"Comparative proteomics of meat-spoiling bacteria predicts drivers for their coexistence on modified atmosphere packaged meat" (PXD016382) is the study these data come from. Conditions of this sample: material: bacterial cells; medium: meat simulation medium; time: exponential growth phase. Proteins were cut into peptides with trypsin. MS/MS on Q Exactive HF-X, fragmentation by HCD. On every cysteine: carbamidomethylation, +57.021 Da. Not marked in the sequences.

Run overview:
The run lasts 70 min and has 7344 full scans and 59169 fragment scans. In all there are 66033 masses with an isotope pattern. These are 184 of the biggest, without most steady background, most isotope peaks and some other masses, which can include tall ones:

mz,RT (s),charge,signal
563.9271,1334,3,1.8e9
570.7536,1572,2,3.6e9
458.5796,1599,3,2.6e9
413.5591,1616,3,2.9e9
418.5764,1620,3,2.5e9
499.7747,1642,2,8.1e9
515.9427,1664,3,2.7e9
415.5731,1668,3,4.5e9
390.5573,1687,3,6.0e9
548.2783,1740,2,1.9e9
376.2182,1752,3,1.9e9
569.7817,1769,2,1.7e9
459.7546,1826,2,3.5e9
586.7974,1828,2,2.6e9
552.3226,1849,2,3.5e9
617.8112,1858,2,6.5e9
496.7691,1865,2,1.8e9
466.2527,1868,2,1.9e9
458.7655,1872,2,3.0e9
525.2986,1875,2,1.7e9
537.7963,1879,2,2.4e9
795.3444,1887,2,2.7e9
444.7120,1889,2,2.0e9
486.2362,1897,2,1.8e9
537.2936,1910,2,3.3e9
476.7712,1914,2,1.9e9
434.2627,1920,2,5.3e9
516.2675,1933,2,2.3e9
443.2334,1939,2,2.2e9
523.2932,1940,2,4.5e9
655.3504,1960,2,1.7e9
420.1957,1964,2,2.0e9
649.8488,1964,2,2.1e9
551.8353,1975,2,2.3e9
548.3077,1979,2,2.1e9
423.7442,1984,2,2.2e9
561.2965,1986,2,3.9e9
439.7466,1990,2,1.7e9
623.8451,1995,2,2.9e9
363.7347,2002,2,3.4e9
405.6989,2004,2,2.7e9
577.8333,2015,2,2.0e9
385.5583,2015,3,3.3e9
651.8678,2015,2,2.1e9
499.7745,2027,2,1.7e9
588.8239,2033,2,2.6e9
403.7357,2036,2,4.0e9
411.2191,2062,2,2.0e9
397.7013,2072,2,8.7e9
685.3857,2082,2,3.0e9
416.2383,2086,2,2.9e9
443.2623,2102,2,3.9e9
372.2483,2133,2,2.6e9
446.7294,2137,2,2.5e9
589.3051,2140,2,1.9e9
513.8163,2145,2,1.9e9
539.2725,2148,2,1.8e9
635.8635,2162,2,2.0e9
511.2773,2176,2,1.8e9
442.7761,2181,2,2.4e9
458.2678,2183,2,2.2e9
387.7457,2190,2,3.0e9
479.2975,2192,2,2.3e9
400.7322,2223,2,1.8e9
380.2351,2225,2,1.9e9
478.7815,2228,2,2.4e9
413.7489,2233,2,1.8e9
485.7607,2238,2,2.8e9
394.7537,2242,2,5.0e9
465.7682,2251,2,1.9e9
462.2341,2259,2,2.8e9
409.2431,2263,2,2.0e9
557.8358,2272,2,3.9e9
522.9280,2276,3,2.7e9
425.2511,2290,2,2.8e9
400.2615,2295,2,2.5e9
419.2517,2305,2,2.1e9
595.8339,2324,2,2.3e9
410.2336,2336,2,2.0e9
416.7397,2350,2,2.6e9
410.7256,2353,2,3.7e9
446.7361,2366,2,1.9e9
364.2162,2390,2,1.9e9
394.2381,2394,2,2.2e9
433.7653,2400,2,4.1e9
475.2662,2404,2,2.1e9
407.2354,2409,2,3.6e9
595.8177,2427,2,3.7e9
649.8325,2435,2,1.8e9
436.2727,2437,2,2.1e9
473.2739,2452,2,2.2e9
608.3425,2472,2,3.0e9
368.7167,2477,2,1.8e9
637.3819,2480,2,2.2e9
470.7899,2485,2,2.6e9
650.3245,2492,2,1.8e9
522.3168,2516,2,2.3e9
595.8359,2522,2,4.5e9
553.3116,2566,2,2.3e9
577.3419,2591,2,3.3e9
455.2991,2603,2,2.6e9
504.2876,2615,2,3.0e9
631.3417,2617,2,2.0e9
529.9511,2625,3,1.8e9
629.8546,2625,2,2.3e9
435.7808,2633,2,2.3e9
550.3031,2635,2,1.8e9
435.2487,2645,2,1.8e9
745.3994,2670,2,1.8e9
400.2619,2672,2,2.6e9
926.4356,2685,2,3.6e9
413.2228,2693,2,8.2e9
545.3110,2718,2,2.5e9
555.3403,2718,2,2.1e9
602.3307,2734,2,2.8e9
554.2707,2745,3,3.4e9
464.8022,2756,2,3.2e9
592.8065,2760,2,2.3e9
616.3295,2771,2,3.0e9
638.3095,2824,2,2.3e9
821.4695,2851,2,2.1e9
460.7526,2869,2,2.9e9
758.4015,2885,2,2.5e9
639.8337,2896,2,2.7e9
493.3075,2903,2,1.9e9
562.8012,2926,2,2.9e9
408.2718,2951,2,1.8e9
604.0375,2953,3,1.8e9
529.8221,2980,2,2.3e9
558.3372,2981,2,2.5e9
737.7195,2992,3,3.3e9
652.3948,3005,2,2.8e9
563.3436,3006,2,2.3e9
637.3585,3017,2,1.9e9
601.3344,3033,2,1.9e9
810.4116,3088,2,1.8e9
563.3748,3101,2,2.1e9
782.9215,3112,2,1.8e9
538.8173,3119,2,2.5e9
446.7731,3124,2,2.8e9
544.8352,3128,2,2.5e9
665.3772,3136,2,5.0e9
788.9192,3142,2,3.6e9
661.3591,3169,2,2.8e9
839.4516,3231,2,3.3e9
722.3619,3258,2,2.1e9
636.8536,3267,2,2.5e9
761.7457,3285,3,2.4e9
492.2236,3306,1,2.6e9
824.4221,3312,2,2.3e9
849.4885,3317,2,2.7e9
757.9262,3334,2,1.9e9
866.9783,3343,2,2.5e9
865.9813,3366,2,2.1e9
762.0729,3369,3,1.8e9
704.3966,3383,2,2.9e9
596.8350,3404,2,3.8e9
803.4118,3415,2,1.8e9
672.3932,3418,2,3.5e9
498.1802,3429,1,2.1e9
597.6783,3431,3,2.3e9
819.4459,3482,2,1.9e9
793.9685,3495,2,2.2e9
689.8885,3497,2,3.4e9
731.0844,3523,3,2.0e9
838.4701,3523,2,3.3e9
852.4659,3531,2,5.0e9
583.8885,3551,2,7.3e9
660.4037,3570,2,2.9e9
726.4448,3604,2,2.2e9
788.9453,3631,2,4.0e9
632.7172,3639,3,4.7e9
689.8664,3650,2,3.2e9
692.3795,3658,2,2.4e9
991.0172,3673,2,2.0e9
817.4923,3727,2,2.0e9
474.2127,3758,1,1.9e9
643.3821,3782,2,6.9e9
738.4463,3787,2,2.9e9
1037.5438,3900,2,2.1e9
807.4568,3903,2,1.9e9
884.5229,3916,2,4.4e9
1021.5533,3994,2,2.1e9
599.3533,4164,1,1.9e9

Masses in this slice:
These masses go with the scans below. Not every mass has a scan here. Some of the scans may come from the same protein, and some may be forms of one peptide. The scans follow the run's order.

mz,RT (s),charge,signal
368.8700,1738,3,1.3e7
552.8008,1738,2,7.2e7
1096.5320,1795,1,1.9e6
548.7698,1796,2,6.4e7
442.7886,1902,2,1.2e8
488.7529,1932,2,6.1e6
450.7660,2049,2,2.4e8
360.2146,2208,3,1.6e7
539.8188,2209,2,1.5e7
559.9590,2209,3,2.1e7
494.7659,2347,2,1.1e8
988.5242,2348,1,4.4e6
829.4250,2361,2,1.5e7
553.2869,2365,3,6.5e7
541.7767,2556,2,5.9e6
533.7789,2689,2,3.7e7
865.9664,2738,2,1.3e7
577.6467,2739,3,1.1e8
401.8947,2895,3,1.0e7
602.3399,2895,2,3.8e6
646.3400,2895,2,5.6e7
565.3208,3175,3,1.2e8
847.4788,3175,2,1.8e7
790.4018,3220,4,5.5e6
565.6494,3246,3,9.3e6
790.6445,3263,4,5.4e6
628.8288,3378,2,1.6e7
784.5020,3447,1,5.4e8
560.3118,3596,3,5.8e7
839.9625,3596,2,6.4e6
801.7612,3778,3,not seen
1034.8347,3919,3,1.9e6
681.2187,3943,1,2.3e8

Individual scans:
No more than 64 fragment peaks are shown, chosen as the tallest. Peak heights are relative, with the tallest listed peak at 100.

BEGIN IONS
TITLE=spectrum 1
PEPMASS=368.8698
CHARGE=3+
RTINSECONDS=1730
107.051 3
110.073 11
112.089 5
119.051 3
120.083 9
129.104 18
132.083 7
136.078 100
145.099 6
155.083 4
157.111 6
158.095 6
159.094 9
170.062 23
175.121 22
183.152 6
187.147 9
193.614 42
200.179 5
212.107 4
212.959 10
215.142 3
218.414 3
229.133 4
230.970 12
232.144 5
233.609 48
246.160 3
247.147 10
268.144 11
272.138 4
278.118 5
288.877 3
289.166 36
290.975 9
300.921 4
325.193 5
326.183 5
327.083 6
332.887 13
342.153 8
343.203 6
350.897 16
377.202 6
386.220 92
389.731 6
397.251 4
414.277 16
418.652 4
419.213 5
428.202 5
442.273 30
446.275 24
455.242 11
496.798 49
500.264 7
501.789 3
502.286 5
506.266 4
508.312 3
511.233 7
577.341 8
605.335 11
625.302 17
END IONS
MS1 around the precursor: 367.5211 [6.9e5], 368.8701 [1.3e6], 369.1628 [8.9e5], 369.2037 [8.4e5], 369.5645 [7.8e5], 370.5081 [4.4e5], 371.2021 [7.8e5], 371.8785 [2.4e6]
Interpreted peaks: y1 +R (175.121) | y2 +G (232.144) | y3 +G (289.166) | y4 +P (386.220) | y4 2+ (193.614) | y5 +N (500.264) | b3 +KVD (343.203) | b4 +V (442.273) | b5 +Y (605.335) | y1-H2O (157.111) | y1-NH3 (158.095) | y3-NH3 (272.138) | b3-H2O (325.193) | a2 (200.179) | a4 (414.277) | a5 (577.341) | internal-PG (155.083) | internal-NP (212.107) | internal-YN (278.118) | imm R-NH3 (112.089) | imm Y (136.078)
Shortlist:
1. KVDVYNPGGR, very high, 99%

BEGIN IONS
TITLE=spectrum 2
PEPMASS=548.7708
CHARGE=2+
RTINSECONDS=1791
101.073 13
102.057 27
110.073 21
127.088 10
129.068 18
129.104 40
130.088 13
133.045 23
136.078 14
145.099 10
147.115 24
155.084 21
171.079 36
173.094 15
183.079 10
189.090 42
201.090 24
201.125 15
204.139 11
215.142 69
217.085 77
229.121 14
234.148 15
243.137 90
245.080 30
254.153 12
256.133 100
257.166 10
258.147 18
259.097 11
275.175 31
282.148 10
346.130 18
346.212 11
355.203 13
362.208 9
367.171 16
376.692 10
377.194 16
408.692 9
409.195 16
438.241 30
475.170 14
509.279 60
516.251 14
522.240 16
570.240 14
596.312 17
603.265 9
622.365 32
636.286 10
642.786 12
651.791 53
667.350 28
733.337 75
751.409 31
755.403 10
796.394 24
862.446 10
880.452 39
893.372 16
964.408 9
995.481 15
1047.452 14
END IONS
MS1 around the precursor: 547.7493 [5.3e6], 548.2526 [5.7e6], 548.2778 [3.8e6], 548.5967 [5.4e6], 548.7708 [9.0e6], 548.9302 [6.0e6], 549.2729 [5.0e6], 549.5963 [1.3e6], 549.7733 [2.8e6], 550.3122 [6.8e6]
Interpreted peaks: y1 +K (147.115) | y2 +Q (275.175) | y3 +Y (438.241) | y4 +A (509.279) | y5 +I (622.365) | y6 +E (751.409) | y7 +E (880.452) | y8 +D (995.481) | b2 +TD (217.085) | b3 +E (346.130) | b4 +E (475.170) | y1-H2O (129.104) | y1-NH3 (130.088) | y2-H2O (257.166) | y2-NH3 (258.147) | y7-H2O (862.446) | a2 (189.090) | imm Q (101.073) | imm E (102.057) | imm Y (136.078)
Shortlist:
1. TDEEIAYQK, very high, 99%
Likely also present: EAVEASYAAGK/2 at m/z 548.28, with b2 (201.090) | y2 (204.139) | y4 (346.212) | y6 (596.312) | y7 (667.350) | y8 (796.394)

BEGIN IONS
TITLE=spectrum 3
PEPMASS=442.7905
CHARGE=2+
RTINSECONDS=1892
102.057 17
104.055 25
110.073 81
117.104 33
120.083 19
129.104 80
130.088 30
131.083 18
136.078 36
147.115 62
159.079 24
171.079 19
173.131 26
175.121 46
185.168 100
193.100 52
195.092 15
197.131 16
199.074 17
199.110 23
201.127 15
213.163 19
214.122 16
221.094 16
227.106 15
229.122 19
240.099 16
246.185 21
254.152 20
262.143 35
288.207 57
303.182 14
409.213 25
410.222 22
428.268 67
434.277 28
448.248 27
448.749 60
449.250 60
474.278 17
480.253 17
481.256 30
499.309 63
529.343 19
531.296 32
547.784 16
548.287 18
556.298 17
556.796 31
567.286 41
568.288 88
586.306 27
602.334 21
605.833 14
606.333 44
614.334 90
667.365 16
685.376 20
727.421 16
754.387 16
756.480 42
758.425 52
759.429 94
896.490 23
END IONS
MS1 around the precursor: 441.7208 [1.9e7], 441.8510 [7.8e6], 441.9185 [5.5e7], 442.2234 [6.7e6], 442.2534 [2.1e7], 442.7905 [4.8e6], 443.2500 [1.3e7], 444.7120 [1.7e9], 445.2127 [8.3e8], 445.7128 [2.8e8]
Interpreted peaks: y1 +K (147.115) | y2 +V (246.185) | y5 +PVS (529.343) | y1-NH3 (130.088)
Shortlist:
1. KGGLPVSVK, high, 90%

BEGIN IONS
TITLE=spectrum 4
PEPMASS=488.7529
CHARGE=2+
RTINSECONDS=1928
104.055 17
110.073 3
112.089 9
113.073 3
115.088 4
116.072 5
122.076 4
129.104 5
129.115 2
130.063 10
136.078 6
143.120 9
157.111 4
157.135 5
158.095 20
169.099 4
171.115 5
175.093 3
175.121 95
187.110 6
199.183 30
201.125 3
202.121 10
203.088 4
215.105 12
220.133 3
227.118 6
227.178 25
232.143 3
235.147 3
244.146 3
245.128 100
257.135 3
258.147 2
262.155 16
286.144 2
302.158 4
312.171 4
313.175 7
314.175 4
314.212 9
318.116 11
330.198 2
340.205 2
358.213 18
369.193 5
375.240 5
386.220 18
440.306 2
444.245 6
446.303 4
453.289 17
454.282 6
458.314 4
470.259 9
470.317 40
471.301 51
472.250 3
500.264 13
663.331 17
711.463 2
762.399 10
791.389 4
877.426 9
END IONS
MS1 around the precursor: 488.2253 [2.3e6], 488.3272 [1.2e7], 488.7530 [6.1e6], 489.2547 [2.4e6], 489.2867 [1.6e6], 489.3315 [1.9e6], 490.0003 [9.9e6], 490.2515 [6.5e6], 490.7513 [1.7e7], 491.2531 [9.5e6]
Against scan 1, this peptide measures about 128.10 Da lighter. The peaks in common include that scan's y1, y2, y4 and y5. Moved by the same mass: that scan's b3 to 215.105 (b2 here), b4 to 314.175 (b3 here).
Interpreted peaks: y1 +R (175.121) | y2 +G (232.143) | y4 +PG (386.220) | y5 +N (500.264) | y6 +Y (663.331) | y7 +V (762.399) | y8 +D (877.426) | b2 +VD (215.105) | b3 +V (314.175) | y1-H2O (157.111) | y1-NH3 (158.095) | y4-NH3 (369.193) | a2 (187.110) | imm R-NH3 (112.089) | imm R (129.115) | imm Y (136.078)
Shortlist:
1. VDVYNPGGR, very high, 99%

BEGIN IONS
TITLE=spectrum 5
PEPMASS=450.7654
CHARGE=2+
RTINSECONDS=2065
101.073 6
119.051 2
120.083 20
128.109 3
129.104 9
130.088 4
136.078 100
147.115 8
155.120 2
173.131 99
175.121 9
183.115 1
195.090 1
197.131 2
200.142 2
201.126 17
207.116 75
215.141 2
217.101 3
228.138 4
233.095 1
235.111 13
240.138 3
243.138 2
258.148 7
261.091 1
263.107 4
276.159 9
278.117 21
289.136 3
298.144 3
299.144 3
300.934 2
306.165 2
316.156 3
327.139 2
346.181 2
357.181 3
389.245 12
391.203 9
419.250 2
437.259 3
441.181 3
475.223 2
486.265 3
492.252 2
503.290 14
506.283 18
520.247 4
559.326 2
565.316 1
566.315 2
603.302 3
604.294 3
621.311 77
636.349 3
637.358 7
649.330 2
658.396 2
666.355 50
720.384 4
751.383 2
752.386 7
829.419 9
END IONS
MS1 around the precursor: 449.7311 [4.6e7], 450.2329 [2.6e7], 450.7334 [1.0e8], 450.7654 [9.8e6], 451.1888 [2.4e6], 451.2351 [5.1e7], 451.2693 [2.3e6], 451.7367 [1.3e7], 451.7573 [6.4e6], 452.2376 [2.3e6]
Interpreted peaks: no assignments
Shortlist: no confident match

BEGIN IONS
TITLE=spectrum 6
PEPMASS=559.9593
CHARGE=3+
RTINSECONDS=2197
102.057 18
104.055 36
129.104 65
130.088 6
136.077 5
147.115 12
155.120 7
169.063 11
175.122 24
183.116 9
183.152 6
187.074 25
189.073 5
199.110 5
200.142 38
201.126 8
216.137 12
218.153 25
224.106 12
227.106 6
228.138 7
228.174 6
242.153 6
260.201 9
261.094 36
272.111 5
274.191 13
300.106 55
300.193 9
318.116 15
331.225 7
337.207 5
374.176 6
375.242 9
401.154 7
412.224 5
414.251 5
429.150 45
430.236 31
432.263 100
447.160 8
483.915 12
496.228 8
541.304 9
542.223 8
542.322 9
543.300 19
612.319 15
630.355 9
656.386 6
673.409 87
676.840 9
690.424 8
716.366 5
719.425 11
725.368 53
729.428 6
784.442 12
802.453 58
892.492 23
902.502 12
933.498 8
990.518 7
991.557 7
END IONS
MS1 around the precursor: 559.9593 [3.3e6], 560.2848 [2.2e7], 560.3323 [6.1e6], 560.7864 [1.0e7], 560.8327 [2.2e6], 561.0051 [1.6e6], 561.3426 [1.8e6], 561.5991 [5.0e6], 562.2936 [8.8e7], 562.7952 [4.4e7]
Interpreted peaks: y1 +R (175.122) | y2 +V (274.191) | y3 +T (375.242) | y4 +G (432.263) | y6 +LQ (673.409) | y6 2+ (337.207) | y7 +E (802.453) | y8 +M (933.498) | y9 +G (990.518) | b2 +ME (261.094) | y4-H2O (414.251) | y5-NH3 (543.300) | y6-NH3 (656.386) | y7-H2O (784.442) | internal-GME-H2O (300.106) | internal-GME (318.116) | imm E (102.057) | imm M (104.055)
Shortlist:
1. MEDLKAGMELQGTVR, very high, 99%

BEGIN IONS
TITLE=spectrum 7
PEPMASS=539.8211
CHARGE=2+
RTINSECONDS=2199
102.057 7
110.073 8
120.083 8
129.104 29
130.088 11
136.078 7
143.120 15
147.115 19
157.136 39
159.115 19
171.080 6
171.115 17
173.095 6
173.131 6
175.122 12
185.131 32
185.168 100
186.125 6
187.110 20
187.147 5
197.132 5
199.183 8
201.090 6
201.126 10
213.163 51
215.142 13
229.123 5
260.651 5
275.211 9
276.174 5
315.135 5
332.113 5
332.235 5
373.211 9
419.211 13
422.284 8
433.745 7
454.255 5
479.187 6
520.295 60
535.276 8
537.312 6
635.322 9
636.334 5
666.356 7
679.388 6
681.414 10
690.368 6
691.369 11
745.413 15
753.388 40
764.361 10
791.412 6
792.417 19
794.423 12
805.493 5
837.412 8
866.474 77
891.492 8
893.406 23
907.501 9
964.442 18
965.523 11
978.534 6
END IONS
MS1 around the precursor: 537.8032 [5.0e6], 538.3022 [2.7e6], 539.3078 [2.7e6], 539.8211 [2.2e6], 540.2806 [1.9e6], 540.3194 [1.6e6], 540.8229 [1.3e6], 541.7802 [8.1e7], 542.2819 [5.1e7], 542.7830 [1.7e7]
Interpreted peaks: y1 +K (147.115) | y2 +K (275.211) | y3 +F (422.284) | y4 +D (537.312) | y5 +E (666.356) | y6 +S (753.388) | y7 +I (866.474) | y7 2+ (433.745) | b2 +IV (213.163) | y1-H2O (129.104) | y1-NH3 (130.088) | a2 (185.168) | internal-SED (332.113) | internal-SEDF (479.187) | imm E (102.057) | imm F (120.083)
Shortlist:
1. IVISEDFKK, very high, 99%

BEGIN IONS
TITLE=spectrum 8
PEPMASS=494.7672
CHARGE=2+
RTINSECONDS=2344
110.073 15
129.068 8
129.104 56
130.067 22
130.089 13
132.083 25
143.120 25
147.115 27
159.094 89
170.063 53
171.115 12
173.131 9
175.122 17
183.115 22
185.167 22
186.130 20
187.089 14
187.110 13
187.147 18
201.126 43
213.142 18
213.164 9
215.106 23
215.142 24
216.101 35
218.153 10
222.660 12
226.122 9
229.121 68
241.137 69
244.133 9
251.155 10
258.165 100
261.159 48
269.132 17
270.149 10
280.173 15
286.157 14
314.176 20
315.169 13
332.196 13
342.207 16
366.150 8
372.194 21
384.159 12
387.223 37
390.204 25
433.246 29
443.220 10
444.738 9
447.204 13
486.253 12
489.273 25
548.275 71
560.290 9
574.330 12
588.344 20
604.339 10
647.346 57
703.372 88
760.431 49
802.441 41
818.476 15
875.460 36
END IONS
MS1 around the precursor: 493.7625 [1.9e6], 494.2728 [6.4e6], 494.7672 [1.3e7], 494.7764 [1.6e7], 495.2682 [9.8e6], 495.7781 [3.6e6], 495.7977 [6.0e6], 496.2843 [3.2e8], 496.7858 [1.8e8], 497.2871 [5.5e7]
Interpreted peaks: y1 +K (147.115) | y2 +N (261.159) | y3 +E (390.204) | y4 +V (489.273) | y5 +V (588.344) | y6 +D (703.372) | y7 +V (802.441) | b2 +WV (286.157) | y1-H2O (129.104) | y1-NH3 (130.089) | y2-NH3 (244.133) | y3-H2O (372.194) | a2 (258.165) | p-NH3 2+ (486.253) | internal-VDV (314.176) | internal-DVVE (443.220) | imm W (159.094)
Shortlist:
1. WVDVVENK, very high, 99%

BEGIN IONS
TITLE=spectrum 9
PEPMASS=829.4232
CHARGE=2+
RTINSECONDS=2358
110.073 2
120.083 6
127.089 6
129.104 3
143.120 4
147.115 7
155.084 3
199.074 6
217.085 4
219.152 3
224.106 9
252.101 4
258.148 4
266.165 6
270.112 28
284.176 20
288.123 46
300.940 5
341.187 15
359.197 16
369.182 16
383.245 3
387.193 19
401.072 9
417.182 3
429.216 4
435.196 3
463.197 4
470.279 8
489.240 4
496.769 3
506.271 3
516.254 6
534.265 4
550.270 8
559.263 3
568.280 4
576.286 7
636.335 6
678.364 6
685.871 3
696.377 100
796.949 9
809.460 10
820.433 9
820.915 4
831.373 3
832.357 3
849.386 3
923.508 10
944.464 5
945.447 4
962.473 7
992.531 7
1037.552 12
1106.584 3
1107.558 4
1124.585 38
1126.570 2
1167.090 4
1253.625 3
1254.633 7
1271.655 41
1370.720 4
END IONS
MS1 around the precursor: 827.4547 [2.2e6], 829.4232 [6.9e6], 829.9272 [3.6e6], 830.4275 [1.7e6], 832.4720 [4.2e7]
Interpreted peaks: y1 +K (147.115) | y2 +H (284.176) | y3 +V (383.245) | y4 +S (470.279) | y6 +PE (696.377) | y7 +I (809.460) | y8 +N (923.508) | y9 +N (1037.552) | y10 +S (1124.585) | y11 +F (1271.655) | y11 2+ (636.335) | y12 +V (1370.720) | y12 2+ (685.871) | b2 +ES (217.085) | b3 +A (288.123) | b4 +V (387.193) | b5 +F (534.265) | b8 +SNN (849.386) | b9 +I (962.473) | y1-H2O (129.104) | y2-H2O (266.165) | y6-H2O (678.364) | y10-H2O (1106.584) | y10-NH3 (1107.558) | y11-NH3 (1254.633) | b2-H2O (199.074) | b3-H2O (270.112) | b4-H2O (369.182) | b5-H2O (516.254) | b8-H2O (831.373) | b8-NH3 (832.357) | b9-H2O (944.464) | b9-NH3 (945.447) | a4 (359.197) | a5 (506.271) | p-NH3 2+ (820.915) | internal-SAV (258.148) | internal-SNNI (429.216) | internal-FSNN (463.197) | internal-PESVH (550.270) | imm H (110.073) | imm F (120.083)
Shortlist:
1. ESAVFSNNIPESVHK, very high, 99%

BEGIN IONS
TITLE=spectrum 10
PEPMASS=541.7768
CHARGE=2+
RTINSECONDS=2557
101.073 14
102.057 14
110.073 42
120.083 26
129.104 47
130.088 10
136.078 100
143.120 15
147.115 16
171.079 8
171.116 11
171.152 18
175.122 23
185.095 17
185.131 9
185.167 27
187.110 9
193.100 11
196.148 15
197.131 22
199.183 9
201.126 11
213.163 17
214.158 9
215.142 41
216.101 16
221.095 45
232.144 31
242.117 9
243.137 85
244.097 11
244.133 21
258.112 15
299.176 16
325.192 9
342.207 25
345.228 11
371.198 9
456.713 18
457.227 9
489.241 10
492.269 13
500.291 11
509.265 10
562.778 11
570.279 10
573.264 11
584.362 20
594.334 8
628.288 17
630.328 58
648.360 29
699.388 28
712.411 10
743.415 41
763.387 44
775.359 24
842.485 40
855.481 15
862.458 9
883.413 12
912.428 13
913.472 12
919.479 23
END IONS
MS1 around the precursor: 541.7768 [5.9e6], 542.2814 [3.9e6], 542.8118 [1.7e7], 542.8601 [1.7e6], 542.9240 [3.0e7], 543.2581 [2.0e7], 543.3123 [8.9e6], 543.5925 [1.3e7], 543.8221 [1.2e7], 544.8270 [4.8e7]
Interpreted peaks: y1 +R (175.122) | y2 +G (232.144) | y3 +I (345.228) | y4 +M[Oxidation] (492.269) | y6 +GV (648.360) | y7 +D (763.387) | y8 +V (862.458) | y9 +G (919.479) | b2 +YG (221.095) | y6-CH4SO (584.362) | y7-CH4SO (699.388) | y9-CH4SO (855.481) | a2 (193.100) | internal-VDGV (371.198) | imm Y (136.078)
Shortlist:
1. YGVDGVM[Oxidation]IGR, very high, 99%

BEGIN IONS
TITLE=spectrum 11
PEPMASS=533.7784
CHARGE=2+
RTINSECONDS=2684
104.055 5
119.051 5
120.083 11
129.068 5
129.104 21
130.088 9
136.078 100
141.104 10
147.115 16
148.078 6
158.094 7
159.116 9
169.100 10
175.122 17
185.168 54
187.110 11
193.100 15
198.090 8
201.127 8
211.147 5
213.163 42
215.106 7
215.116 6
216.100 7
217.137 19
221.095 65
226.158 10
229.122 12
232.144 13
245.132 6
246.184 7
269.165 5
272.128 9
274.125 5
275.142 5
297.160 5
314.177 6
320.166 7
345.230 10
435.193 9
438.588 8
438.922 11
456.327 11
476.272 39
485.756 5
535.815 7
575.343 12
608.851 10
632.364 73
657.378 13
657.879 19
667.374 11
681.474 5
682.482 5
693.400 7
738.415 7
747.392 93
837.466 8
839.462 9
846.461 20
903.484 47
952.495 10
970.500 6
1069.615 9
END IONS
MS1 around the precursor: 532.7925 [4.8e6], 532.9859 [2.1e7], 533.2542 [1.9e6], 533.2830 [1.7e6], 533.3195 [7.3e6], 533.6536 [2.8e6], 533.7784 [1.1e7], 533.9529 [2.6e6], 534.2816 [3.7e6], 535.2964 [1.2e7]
Against scan 10, the neutral mass is about 16.00 Da lighter. Recurring here: scan 10's b2, y1, y2 and y3. Shifted by that mass: scan 10's y4 to 476.272, y6 to 632.364, y7 to 747.392, y8 to 846.461, y9 to 903.484.
Interpreted peaks: y1 +R (175.122) | y2 +G (232.144) | y3 +I (345.230) | y4 +M (476.272) | y5 +V (575.343) | y6 +G (632.364) | y7 +D (747.392) | y8 +V (846.461) | y9 +G (903.484) | b2 +YG (221.095) | b3 +V (320.166) | b4 +D (435.193) | y1-NH3 (158.094) | y2-NH3 (215.116) | a2 (193.100) | internal-VD-CO (187.110) | internal-VD (215.106) | internal-GVD (272.128) | imm M (104.055) | imm Y (136.078)
Shortlist:
1. YGVDGVMIGR, very high, 99%

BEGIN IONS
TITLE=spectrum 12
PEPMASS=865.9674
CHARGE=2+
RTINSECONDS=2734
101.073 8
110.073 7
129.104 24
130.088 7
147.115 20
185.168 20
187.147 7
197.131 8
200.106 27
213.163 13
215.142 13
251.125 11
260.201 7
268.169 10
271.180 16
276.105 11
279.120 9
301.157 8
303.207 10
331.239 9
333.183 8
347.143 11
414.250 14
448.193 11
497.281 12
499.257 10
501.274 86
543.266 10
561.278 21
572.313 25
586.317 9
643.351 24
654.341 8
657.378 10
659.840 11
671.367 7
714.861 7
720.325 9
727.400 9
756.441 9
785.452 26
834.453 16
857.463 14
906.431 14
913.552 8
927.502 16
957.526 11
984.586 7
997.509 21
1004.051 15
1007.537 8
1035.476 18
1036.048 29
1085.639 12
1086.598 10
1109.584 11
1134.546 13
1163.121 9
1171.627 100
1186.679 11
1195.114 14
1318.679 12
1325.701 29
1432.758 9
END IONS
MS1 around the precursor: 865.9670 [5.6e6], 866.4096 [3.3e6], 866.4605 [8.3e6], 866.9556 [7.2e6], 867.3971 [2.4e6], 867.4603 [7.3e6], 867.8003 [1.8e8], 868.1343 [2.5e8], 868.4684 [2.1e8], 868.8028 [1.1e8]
Interpreted peaks: y1 +K (147.115) | y2 +L (260.201) | y3 +A (331.239) | y7 (785.452) | y8 +K (913.552) | y9 +A (984.586) | y10 +T (1085.639) | y11 +T (1186.679) | y13 +DM (1432.758) | b3 +AAG (200.106) | y1-H2O (129.104) | y1-NH3 (130.088) | y6-NH3 (671.367)
Shortlist:
1. AAGVDMTTAKPIEDALK, very high, 99%

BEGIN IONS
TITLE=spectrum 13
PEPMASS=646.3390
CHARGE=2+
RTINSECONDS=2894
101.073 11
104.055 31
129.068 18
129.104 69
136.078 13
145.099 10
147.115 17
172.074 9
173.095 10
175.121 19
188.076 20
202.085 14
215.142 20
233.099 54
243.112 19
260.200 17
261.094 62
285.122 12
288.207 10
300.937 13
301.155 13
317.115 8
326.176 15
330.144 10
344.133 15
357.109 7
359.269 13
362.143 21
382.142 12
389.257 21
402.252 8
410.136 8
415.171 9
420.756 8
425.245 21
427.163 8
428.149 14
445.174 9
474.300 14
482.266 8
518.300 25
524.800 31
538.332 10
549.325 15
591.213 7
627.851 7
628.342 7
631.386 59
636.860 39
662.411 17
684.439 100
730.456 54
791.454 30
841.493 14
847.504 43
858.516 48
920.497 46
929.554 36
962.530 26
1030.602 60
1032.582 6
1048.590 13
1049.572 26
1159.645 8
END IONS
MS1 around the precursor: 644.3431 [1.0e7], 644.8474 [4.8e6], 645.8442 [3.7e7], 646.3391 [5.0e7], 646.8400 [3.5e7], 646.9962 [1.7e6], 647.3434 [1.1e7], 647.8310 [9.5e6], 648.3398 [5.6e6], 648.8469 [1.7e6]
Interpreted peaks: y1 +K (147.115) | y2 +L (260.200) | y3 +V (359.269) | y4 +D (474.300) | y6 +PI (684.439) | y7 +Y (847.504) | y8 +D (962.530) | y9 +S (1049.572) | b2 +AG (129.068) | b3 +N (243.112) | b4 +S (330.144) | b5 +D (445.174) | y1-H2O (129.104) | b5-H2O (427.163) | b5-NH3 (428.149) | b6-NH3 (591.213) | a2 (101.073) | internal-NSD (317.115) | internal-PID (326.176) | internal-PIDV (425.245) | internal-PIDVL (538.332) | imm Y (136.078)
Shortlist:
1. AGNSDYPIDVLK, very high, 99%
Likely also present: METAQVLETIR/2 at m/z 645.85, with y1 (175.121) | b2 (261.094) | y2 (288.207) | b3 (362.143) | y3 (389.257) | y4 (518.300) | y5 (631.386) | y6 (730.456) | y7 (858.516) | y8 (929.554) | y9 (1030.602) | y10 (1159.645)

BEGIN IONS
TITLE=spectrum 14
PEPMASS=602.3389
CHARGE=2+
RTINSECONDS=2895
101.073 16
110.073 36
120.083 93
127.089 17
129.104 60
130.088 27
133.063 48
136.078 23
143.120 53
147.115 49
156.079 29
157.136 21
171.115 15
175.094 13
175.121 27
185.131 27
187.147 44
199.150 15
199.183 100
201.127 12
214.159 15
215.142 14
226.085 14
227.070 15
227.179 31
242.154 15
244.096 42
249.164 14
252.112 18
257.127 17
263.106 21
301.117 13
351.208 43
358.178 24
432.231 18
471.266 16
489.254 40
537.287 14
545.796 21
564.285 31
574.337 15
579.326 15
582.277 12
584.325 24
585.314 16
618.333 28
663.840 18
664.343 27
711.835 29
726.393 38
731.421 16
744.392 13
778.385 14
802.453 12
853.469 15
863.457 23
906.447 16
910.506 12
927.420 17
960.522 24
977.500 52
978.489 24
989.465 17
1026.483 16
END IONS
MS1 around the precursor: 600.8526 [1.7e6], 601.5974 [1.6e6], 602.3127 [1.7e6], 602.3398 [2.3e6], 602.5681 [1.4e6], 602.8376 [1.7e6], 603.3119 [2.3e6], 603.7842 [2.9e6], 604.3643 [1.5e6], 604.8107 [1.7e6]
Interpreted peaks: y1 +K (147.115) | y3 +GF (351.208) | y5 +LD (579.326) | y6 +F (726.393) | y7 +H (863.457) | y7 2+ (432.231) | y8 +N (977.500) | y8 2+ (489.254) | y9 2+ +I (545.796) | b2 +II (227.179) | b7 (853.469) | y1-H2O (129.104) | y1-NH3 (130.088) | y9-NH3 2+ (537.287) | a2 (199.183) | imm H (110.073) | imm F (120.083)
Shortlist:
1. IINHFLDGFK, very high, 99%

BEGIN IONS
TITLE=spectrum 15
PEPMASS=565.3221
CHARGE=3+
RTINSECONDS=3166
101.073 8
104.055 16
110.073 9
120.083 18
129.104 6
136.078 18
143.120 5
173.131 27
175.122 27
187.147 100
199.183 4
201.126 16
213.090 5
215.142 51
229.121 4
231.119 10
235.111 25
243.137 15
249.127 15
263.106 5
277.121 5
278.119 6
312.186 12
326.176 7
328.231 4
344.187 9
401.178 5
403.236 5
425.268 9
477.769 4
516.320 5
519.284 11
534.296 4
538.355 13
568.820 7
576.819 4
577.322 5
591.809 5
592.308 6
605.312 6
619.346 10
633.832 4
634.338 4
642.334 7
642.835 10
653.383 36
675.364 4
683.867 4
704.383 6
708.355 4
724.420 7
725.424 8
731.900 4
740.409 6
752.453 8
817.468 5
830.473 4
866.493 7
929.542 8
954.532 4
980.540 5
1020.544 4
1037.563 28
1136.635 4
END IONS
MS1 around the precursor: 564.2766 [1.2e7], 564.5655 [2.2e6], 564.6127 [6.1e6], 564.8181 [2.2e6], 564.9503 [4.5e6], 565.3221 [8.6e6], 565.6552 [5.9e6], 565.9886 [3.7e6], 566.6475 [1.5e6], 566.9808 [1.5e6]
Interpreted peaks: y1 +R (175.122) | y2 +H (312.186) | y3 +L (425.268) | y4 +L (538.355) | y5 +D (653.383) | y6 +V (752.453) | y7 +N (866.493) | y8 +N (980.540) | y9 +G (1037.563) | y9 2+ (519.284) | y10 +V (1136.635) | y10 2+ (568.820) | y11 2+ +T (619.346) | y12 2+ +E (683.867) | y13 2+ +L (740.409) | b2 +TL (215.142) | b3 +L (328.231) | y9-NH3 (1020.544) | y13-NH3 2+ (731.900) | a2 (187.147) | internal-TV-CO (173.131) | internal-TV (201.126) | internal-DL (229.121) | internal-LE (243.137) | internal-LET-H2O (326.176) | internal-LET (344.187) | imm H (110.073)
Shortlist:
1. TLLETVGNNVDLLHR, very high, 99%

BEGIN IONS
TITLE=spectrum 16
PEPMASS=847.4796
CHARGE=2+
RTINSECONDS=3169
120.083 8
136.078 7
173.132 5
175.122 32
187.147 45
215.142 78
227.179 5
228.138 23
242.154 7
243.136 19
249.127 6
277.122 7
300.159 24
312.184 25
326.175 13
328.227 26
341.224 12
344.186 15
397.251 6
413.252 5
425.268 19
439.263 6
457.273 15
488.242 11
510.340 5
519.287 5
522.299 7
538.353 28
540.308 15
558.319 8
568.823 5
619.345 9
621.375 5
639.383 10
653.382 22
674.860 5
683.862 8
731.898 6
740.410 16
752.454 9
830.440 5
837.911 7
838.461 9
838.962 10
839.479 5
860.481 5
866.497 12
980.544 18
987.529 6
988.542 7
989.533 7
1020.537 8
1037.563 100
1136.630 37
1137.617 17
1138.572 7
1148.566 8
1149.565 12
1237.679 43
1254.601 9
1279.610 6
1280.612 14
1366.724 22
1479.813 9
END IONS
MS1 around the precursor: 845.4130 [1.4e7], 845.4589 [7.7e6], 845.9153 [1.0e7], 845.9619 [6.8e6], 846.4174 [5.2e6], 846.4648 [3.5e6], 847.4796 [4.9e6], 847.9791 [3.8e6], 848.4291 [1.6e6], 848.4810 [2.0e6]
The same neutral mass as scan 15, at another charge and at about the same time. Recurring here: scan 15's y8, y9, y9 2+, y10, y10 2+, y11 2+, y12 2+ and y13 2+.
Interpreted peaks: y1 +R (175.122) | y2 +H (312.184) | y3 +L (425.268) | y4 +L (538.353) | y5 +D (653.382) | y6 +V (752.454) | y7 +N (866.497) | y8 +N (980.544) | y9 +G (1037.563) | y9 2+ (519.287) | y10 +V (1136.630) | y10 2+ (568.823) | y11 +T (1237.679) | y11 2+ (619.345) | y12 +E (1366.724) | y12 2+ (683.862) | y13 +L (1479.813) | y13 2+ (740.410) | b2 +TL (215.142) | b3 +L (328.227) | b4 +E (457.273) | b5 +T (558.319) | y9-NH3 (1020.537) | y12-H2O 2+ (674.860) | y13-NH3 2+ (731.898) | b4-H2O (439.263) | b5-H2O (540.308) | b6-H2O (639.383) | a2 (187.147) | p-NH3 2+ (838.962) | internal-LL (227.179) | internal-LE (243.136) | internal-LET-H2O (326.175) | internal-LET (344.186)
Shortlist:
1. TLLETVGNNVDLLHR, very high, 99%

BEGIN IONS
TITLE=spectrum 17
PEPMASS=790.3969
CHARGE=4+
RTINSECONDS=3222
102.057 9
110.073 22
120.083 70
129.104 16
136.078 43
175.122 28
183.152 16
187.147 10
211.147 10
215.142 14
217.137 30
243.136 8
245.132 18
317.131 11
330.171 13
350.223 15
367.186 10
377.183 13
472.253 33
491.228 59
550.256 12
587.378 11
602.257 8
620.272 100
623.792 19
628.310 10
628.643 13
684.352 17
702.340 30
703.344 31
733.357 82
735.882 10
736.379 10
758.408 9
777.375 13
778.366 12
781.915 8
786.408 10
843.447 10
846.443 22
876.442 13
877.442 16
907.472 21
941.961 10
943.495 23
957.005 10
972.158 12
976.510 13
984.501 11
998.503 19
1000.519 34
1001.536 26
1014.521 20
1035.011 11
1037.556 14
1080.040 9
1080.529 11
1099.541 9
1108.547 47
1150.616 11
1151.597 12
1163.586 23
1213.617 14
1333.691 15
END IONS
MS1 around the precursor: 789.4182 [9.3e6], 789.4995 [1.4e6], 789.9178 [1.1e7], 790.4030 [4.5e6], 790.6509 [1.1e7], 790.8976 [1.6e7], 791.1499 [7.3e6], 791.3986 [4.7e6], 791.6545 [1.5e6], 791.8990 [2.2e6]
Interpreted peaks: y1 +R (175.122) | y3 +SD (377.183) | y4 +N (491.228) | y5 +E (620.272) | y6 +L (733.357) | y6 2+ (367.186) | y7 +L (846.443) | y8 +P (943.495) | y8 2+ (472.253) | y9 +G (1000.519) | y10 +Y (1163.586) | y12 +GL (1333.691) | y13 2+ +H (735.882) | y14 2+ +T (786.408) | y16 2+ +EI (907.472) | y17 2+ +V (957.005) | y18 2+ +D (1014.521) | y26 3+ (972.158) | b2 +FP (245.132) | b11 2+ (623.792) | b17 2+ (941.961) | b17 3+ (628.310) | b18 2+ +L (998.503) | b19 2+ +Y (1080.040) | b20 2+ +G (1108.547) | b22 2+ +PL (1213.617) | y5-H2O (602.257) | b9-H2O (984.501) | b20-H2O 2+ (1099.541) | a2 (217.137) | internal-PL-CO (183.152) | internal-TI-CO (187.147) | internal-PL (211.147) | internal-TI (215.142) | internal-EI (243.136) | imm E (102.057) | imm H (110.073) | imm F (120.083) | imm Y (136.078) | b17 3+ iso1 (628.643) | y13 2+ iso1 (736.379)
Shortlist:
1. FPTIKDENGEDVEITHGLYGPLLENSDR, very high, 99%

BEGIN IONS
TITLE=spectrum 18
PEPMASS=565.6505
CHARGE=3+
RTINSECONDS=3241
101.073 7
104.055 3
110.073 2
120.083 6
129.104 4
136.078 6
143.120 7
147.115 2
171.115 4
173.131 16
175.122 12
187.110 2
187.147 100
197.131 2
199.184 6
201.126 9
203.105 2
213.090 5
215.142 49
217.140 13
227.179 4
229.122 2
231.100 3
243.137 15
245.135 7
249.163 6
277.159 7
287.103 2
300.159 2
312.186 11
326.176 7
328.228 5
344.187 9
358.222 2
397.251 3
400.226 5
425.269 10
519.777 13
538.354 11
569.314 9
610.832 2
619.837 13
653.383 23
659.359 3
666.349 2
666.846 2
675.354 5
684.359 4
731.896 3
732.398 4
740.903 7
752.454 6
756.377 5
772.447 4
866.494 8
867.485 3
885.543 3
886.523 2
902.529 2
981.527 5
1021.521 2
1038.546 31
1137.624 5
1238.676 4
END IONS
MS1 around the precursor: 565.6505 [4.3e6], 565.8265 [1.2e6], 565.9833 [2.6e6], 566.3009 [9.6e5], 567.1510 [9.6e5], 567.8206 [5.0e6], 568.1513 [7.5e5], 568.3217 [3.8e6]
Relative to scan 16, the neutral mass is about 0.99 Da heavier. Recurring here: that scan's b3, y1, y2, y3, y4, y5, y6 and y7. Moved by the same mass, divided by the ion's charge: scan 16's y8 to 981.527, y9 to 1038.546, y9 2+ to 519.777, y10 to 1137.624, y10 2+ to 569.314.
Interpreted peaks: y1 +R (175.122) | y2 +H (312.186) | y3 +L (425.269) | y4 +L (538.354) | y5 +D (653.383) | y6 +V (752.454) | y7 +N (866.494) | y8 +N[Deamidated] (981.527) | y9 +G (1038.546) | y9 2+ (519.777) | y10 +V (1137.624) | y10 2+ (569.314) | y11 +T (1238.676) | y11 2+ (619.837) | y12 2+ +E (684.359) | y13 2+ +L (740.903) | b2 +TL (215.142) | b3 +L (328.228) | y9-NH3 (1021.521) | y11-H2O 2+ (610.832) | y12-H2O 2+ (675.354) | y13-H2O 2+ (731.896) | b2-H2O (197.131) | a2 (187.147) | internal-TV-CO (173.131) | internal-LL-CO (199.184) | internal-TV (201.126) | internal-ET-CO (203.105) | internal-ET-H2O (213.090) | internal-LL (227.179) | internal-DL (229.122) | internal-ET (231.100) | internal-LE (243.137) | internal-GN[Deamidated]N (287.103) | internal-LET-H2O (326.176) | internal-LET (344.187) | imm H (110.073) | y13-H2O 2+ iso1 (732.398)
Shortlist:
1. TLLETVGN[Deamidated]NVDLLHR, low, 50%
2. TLLETVGNN[Deamidated]VDLLHR, low, 45%
Positional isomers that this scan does not fully resolve.

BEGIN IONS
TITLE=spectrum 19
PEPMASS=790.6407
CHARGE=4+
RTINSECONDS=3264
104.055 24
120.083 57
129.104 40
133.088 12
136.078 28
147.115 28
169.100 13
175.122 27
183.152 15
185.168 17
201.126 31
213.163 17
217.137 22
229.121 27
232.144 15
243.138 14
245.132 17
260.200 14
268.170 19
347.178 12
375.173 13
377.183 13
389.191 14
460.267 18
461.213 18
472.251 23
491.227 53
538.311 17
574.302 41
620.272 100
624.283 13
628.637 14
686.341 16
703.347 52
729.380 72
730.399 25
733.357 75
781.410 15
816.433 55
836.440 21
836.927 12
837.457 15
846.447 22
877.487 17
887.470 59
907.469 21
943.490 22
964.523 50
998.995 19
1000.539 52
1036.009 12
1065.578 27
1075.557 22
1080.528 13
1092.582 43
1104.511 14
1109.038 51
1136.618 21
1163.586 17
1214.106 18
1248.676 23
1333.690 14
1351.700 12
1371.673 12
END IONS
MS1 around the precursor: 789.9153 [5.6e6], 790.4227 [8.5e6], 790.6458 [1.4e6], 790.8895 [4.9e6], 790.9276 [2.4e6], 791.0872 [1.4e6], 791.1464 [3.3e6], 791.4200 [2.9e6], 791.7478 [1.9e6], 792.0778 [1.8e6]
Relative to scan 17, the neutral mass is about 0.98 Da heavier. Recurring here: that scan's y5, y6, y7, y8, y8 2+, y10, y12 and y16 2+. Shifted by that mass, divided by the ion's charge: scan 17's b11 2+ to 624.283, b17 3+ to 628.637, b18 2+ to 998.995, b19 2+ to 1080.528, b20 2+ to 1109.038.
Interpreted peaks: y1 +R (175.122) | y3 +SD (377.183) | y4 +N (491.227) | y5 +E (620.272) | y6 +L (733.357) | y7 +L (846.447) | y8 +P (943.490) | y8 2+ (472.251) | y10 +YG (1163.586) | y12 +GL (1333.690) | y16 2+ (907.469) | b2 +FP (245.132) | b11 2+ (624.283) | b17 3+ (628.637) | b18 2+ +L (998.995) | b19 2+ +Y (1080.528) | b20 2+ +G (1109.038) | b22 2+ +PL (1214.106) | a2 (217.137) | internal-GPL (268.170) | imm F (120.083) | imm Y (136.078)
Shortlist:
1. FPTIKDEN[Deamidated]GEDVEITHGLYGPLLENSDR, high, 85%

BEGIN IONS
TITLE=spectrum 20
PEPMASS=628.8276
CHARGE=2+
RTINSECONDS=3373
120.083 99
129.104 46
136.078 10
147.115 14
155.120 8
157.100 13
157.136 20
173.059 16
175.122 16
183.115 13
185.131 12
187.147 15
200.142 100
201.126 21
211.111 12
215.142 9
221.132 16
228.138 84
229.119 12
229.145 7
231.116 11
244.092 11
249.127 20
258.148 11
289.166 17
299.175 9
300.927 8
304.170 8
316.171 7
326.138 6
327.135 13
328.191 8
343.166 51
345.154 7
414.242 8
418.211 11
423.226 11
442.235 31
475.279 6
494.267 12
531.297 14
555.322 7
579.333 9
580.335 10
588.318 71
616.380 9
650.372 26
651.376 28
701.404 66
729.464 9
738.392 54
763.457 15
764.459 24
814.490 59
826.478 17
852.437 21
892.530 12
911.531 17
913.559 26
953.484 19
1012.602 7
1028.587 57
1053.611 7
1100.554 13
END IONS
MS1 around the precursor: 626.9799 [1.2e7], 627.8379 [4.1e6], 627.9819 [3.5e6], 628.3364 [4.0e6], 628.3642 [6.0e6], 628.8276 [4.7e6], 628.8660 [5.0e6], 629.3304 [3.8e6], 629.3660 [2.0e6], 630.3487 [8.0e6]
Interpreted peaks: y1 +K (147.115) | y3 +FE (423.226) | y4 +A (494.267) | y6 +PF (738.392) | y7 +N (852.437) | y8 +T (953.484) | y9 +F (1100.554) | b2 +GV (157.100) | b3 +F (304.170) | y2-H2O (258.148) | y7-NH3 2+ (418.211) | a2 (129.104) | internal-PFA (316.171) | imm F (120.083)
Shortlist:
1. GVFTNPFAFEK, very high, 99%
Likely also present: NLDVILGLENR/2 at m/z 628.36, with y1 (175.122) | b2 (228.138) | y2 (289.166) | b3 (343.166) | b4 (442.235) | y4 (531.297) | b5 (555.322) | y5 (588.318) | y6 (701.404) | y7 (814.490) | y8 (913.559) | y9 (1028.587)

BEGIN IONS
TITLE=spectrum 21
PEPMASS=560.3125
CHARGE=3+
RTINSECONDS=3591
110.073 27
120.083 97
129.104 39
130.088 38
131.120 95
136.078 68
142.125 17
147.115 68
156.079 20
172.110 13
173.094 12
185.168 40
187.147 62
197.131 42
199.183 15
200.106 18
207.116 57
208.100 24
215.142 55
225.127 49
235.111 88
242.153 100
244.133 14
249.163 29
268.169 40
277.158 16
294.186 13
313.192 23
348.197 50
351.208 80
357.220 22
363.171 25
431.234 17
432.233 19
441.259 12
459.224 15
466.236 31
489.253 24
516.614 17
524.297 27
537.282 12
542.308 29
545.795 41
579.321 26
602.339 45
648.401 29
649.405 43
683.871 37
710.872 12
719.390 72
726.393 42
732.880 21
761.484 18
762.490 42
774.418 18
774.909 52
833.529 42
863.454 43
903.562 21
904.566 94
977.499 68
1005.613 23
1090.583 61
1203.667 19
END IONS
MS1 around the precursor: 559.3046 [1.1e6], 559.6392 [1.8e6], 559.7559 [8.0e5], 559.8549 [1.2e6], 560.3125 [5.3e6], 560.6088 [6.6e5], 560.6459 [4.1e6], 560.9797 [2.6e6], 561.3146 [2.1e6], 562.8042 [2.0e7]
Compared with scan 14, the neutral mass is about 475.25 Da heavier. Shared peaks include that scan's y3, y5, y6, y7, y7 2+, y8, y8 2+ and y9 2+.
Interpreted peaks: y1 +K (147.115) | y2 +F (294.186) | y3 +G (351.208) | y4 +D (466.236) | y5 +L (579.321) | y6 +F (726.393) | y7 +H (863.454) | y7 2+ (432.233) | y8 +N (977.499) | y8 2+ (489.253) | y9 +I (1090.583) | y9 2+ (545.795) | y10 +I (1203.667) | y10 2+ (602.339) | y11 2+ +Y (683.871) | y12 2+ +A (719.390) | b2 +IQ (242.153) | b3 +A (313.192) | y1-H2O (129.104) | y1-NH3 (130.088) | y2-NH3 (277.158) | y9-NH3 2+ (537.282) | y12-NH3 2+ (710.872) | y13-H2O 2+ (774.418) | y13-NH3 2+ (774.909) | b2-NH3 (225.127) | internal-QA-CO (172.110) | internal-QA (200.106) | internal-AY-CO (207.116) | internal-AY (235.111) | internal-AYI (348.197) | internal-QAY (363.171) | imm H (110.073) | imm F (120.083) | imm Y (136.078)
Shortlist:
1. IQAYIINHFLDGFK, very high, 99%

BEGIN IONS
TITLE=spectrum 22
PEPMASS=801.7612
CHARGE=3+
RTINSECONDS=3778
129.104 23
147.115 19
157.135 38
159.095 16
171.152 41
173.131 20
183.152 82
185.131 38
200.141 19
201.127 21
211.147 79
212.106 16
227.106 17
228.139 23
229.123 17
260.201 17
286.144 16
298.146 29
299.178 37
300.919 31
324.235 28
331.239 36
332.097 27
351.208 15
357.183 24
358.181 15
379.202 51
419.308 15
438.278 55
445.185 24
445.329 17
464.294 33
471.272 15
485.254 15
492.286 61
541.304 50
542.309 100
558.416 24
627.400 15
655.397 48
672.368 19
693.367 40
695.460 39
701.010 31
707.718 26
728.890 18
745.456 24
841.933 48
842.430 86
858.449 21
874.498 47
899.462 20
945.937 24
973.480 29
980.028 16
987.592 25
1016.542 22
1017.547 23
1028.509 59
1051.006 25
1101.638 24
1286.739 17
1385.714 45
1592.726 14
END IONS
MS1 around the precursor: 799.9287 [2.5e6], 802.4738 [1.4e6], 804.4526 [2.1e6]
Interpreted peaks: no assignments
Shortlist: unknown

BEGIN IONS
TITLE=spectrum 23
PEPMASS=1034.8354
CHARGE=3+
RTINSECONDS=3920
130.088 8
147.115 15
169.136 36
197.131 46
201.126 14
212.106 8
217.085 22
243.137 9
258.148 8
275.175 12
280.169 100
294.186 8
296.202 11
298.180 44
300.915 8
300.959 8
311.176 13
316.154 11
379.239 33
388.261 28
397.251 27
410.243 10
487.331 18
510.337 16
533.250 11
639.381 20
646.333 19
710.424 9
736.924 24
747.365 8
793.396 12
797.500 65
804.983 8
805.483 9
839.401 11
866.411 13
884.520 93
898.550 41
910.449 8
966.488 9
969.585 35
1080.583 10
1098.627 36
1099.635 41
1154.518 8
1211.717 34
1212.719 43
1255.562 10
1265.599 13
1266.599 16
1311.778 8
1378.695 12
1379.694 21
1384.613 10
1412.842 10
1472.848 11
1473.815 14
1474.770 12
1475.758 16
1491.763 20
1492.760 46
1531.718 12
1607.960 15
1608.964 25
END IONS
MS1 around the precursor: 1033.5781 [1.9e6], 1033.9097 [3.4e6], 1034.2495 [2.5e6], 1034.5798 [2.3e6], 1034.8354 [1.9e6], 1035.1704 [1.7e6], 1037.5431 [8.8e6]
Interpreted peaks: y1 +K (147.115) | y2 +F (294.186) | y6 (839.401) | y7 +A (910.449) | y9 +DE (1154.518) | y10 +T (1255.562) | y11 +E (1384.613) | y14 2+ +SIF (866.411) | b2 +SE (217.085) | b3 +V (316.154) | y1-NH3 (130.088) | b17-NH3 2+ (966.488)
Shortlist:
1. SEVPVKDTWDLTSIFETDEAWETEFK, high, 90%

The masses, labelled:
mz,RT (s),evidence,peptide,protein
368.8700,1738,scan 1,KVDVYNPGGR,dapF
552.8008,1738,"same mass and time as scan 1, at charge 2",KVDVYNPGGR,dapF
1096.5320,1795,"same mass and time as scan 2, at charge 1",TDEEIAYQK,dapF
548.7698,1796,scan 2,TDEEIAYQK,dapF
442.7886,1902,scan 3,KGGLPVSVK,dusC
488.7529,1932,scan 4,VDVYNPGGR,dapF
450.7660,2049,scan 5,unlabelled,-
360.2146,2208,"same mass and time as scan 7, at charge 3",IVISEDFKK,dapF
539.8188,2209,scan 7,IVISEDFKK,dapF
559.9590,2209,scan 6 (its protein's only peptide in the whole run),MEDLKAGMELQGTVR,Tex family protein (A0AAW9K2F2) (rests on one peptide)
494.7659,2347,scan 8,WVDVVENK,pepF
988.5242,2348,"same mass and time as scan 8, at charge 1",WVDVVENK,pepF
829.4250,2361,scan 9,ESAVFSNNIPESVHK,pepF
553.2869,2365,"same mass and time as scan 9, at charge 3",ESAVFSNNIPESVHK,pepF
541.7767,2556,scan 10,YGVDGVM[Oxidation]IGR,dusC
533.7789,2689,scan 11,YGVDGVMIGR,dusC
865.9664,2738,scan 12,AAGVDMTTAKPIEDALK,pepF
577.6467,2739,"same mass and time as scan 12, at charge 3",AAGVDMTTAKPIEDALK,pepF
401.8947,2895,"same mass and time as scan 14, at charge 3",IINHFLDGFK,pepF
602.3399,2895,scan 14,IINHFLDGFK,pepF
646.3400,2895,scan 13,AGNSDYPIDVLK,pepF
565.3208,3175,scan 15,TLLETVGNNVDLLHR,pepF
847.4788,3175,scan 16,TLLETVGNNVDLLHR,pepF
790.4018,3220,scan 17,FPTIKDENGEDVEITHGLYGPLLENSDR,pepF
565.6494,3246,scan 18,TLLETVGN[Deamidated]NVDLLHR (site uncertain),pepF
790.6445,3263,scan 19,FPTIKDEN[Deamidated]GEDVEITHGLYGPLLENSDR,pepF
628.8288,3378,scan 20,GVFTNPFAFEK,dusC
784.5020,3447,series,"probably a PEG-type polymer or detergent, in a series with steps of C2H4O",-
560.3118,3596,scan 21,IQAYIINHFLDGFK,pepF
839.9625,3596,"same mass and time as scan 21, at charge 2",IQAYIINHFLDGFK,pepF
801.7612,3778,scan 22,unlabelled,-
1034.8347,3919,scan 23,SEVPVKDTWDLTSIFETDEAWETEFK,pepF
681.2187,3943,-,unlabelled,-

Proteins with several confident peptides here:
- Scans 1, 2, 4 and 7: 4 peptides of Diaminopimelate epimerase (dapF, A0A1D2LWM3). These scans cover residues 249-258, 286-294 and 303-311 of its 326 residues.
- Scans 3, 10, 11 and 20: 3 peptides of tRNA-dihydrouridine synthase (dusC, A0A1D2KS62). These scans cover residues 137-145 and 226-246 of its 325 residues.
- Scans 8, 9, 12, 13, 14, 15, 16, 17, 18, 19, 21 and 23: 9 peptides of Oligopeptidase F (pepF, A0A1D2KUE0). These scans cover residues 9-34, 184-211, 257-286, 350-357, 442-455 and 558-586 of its 602 residues.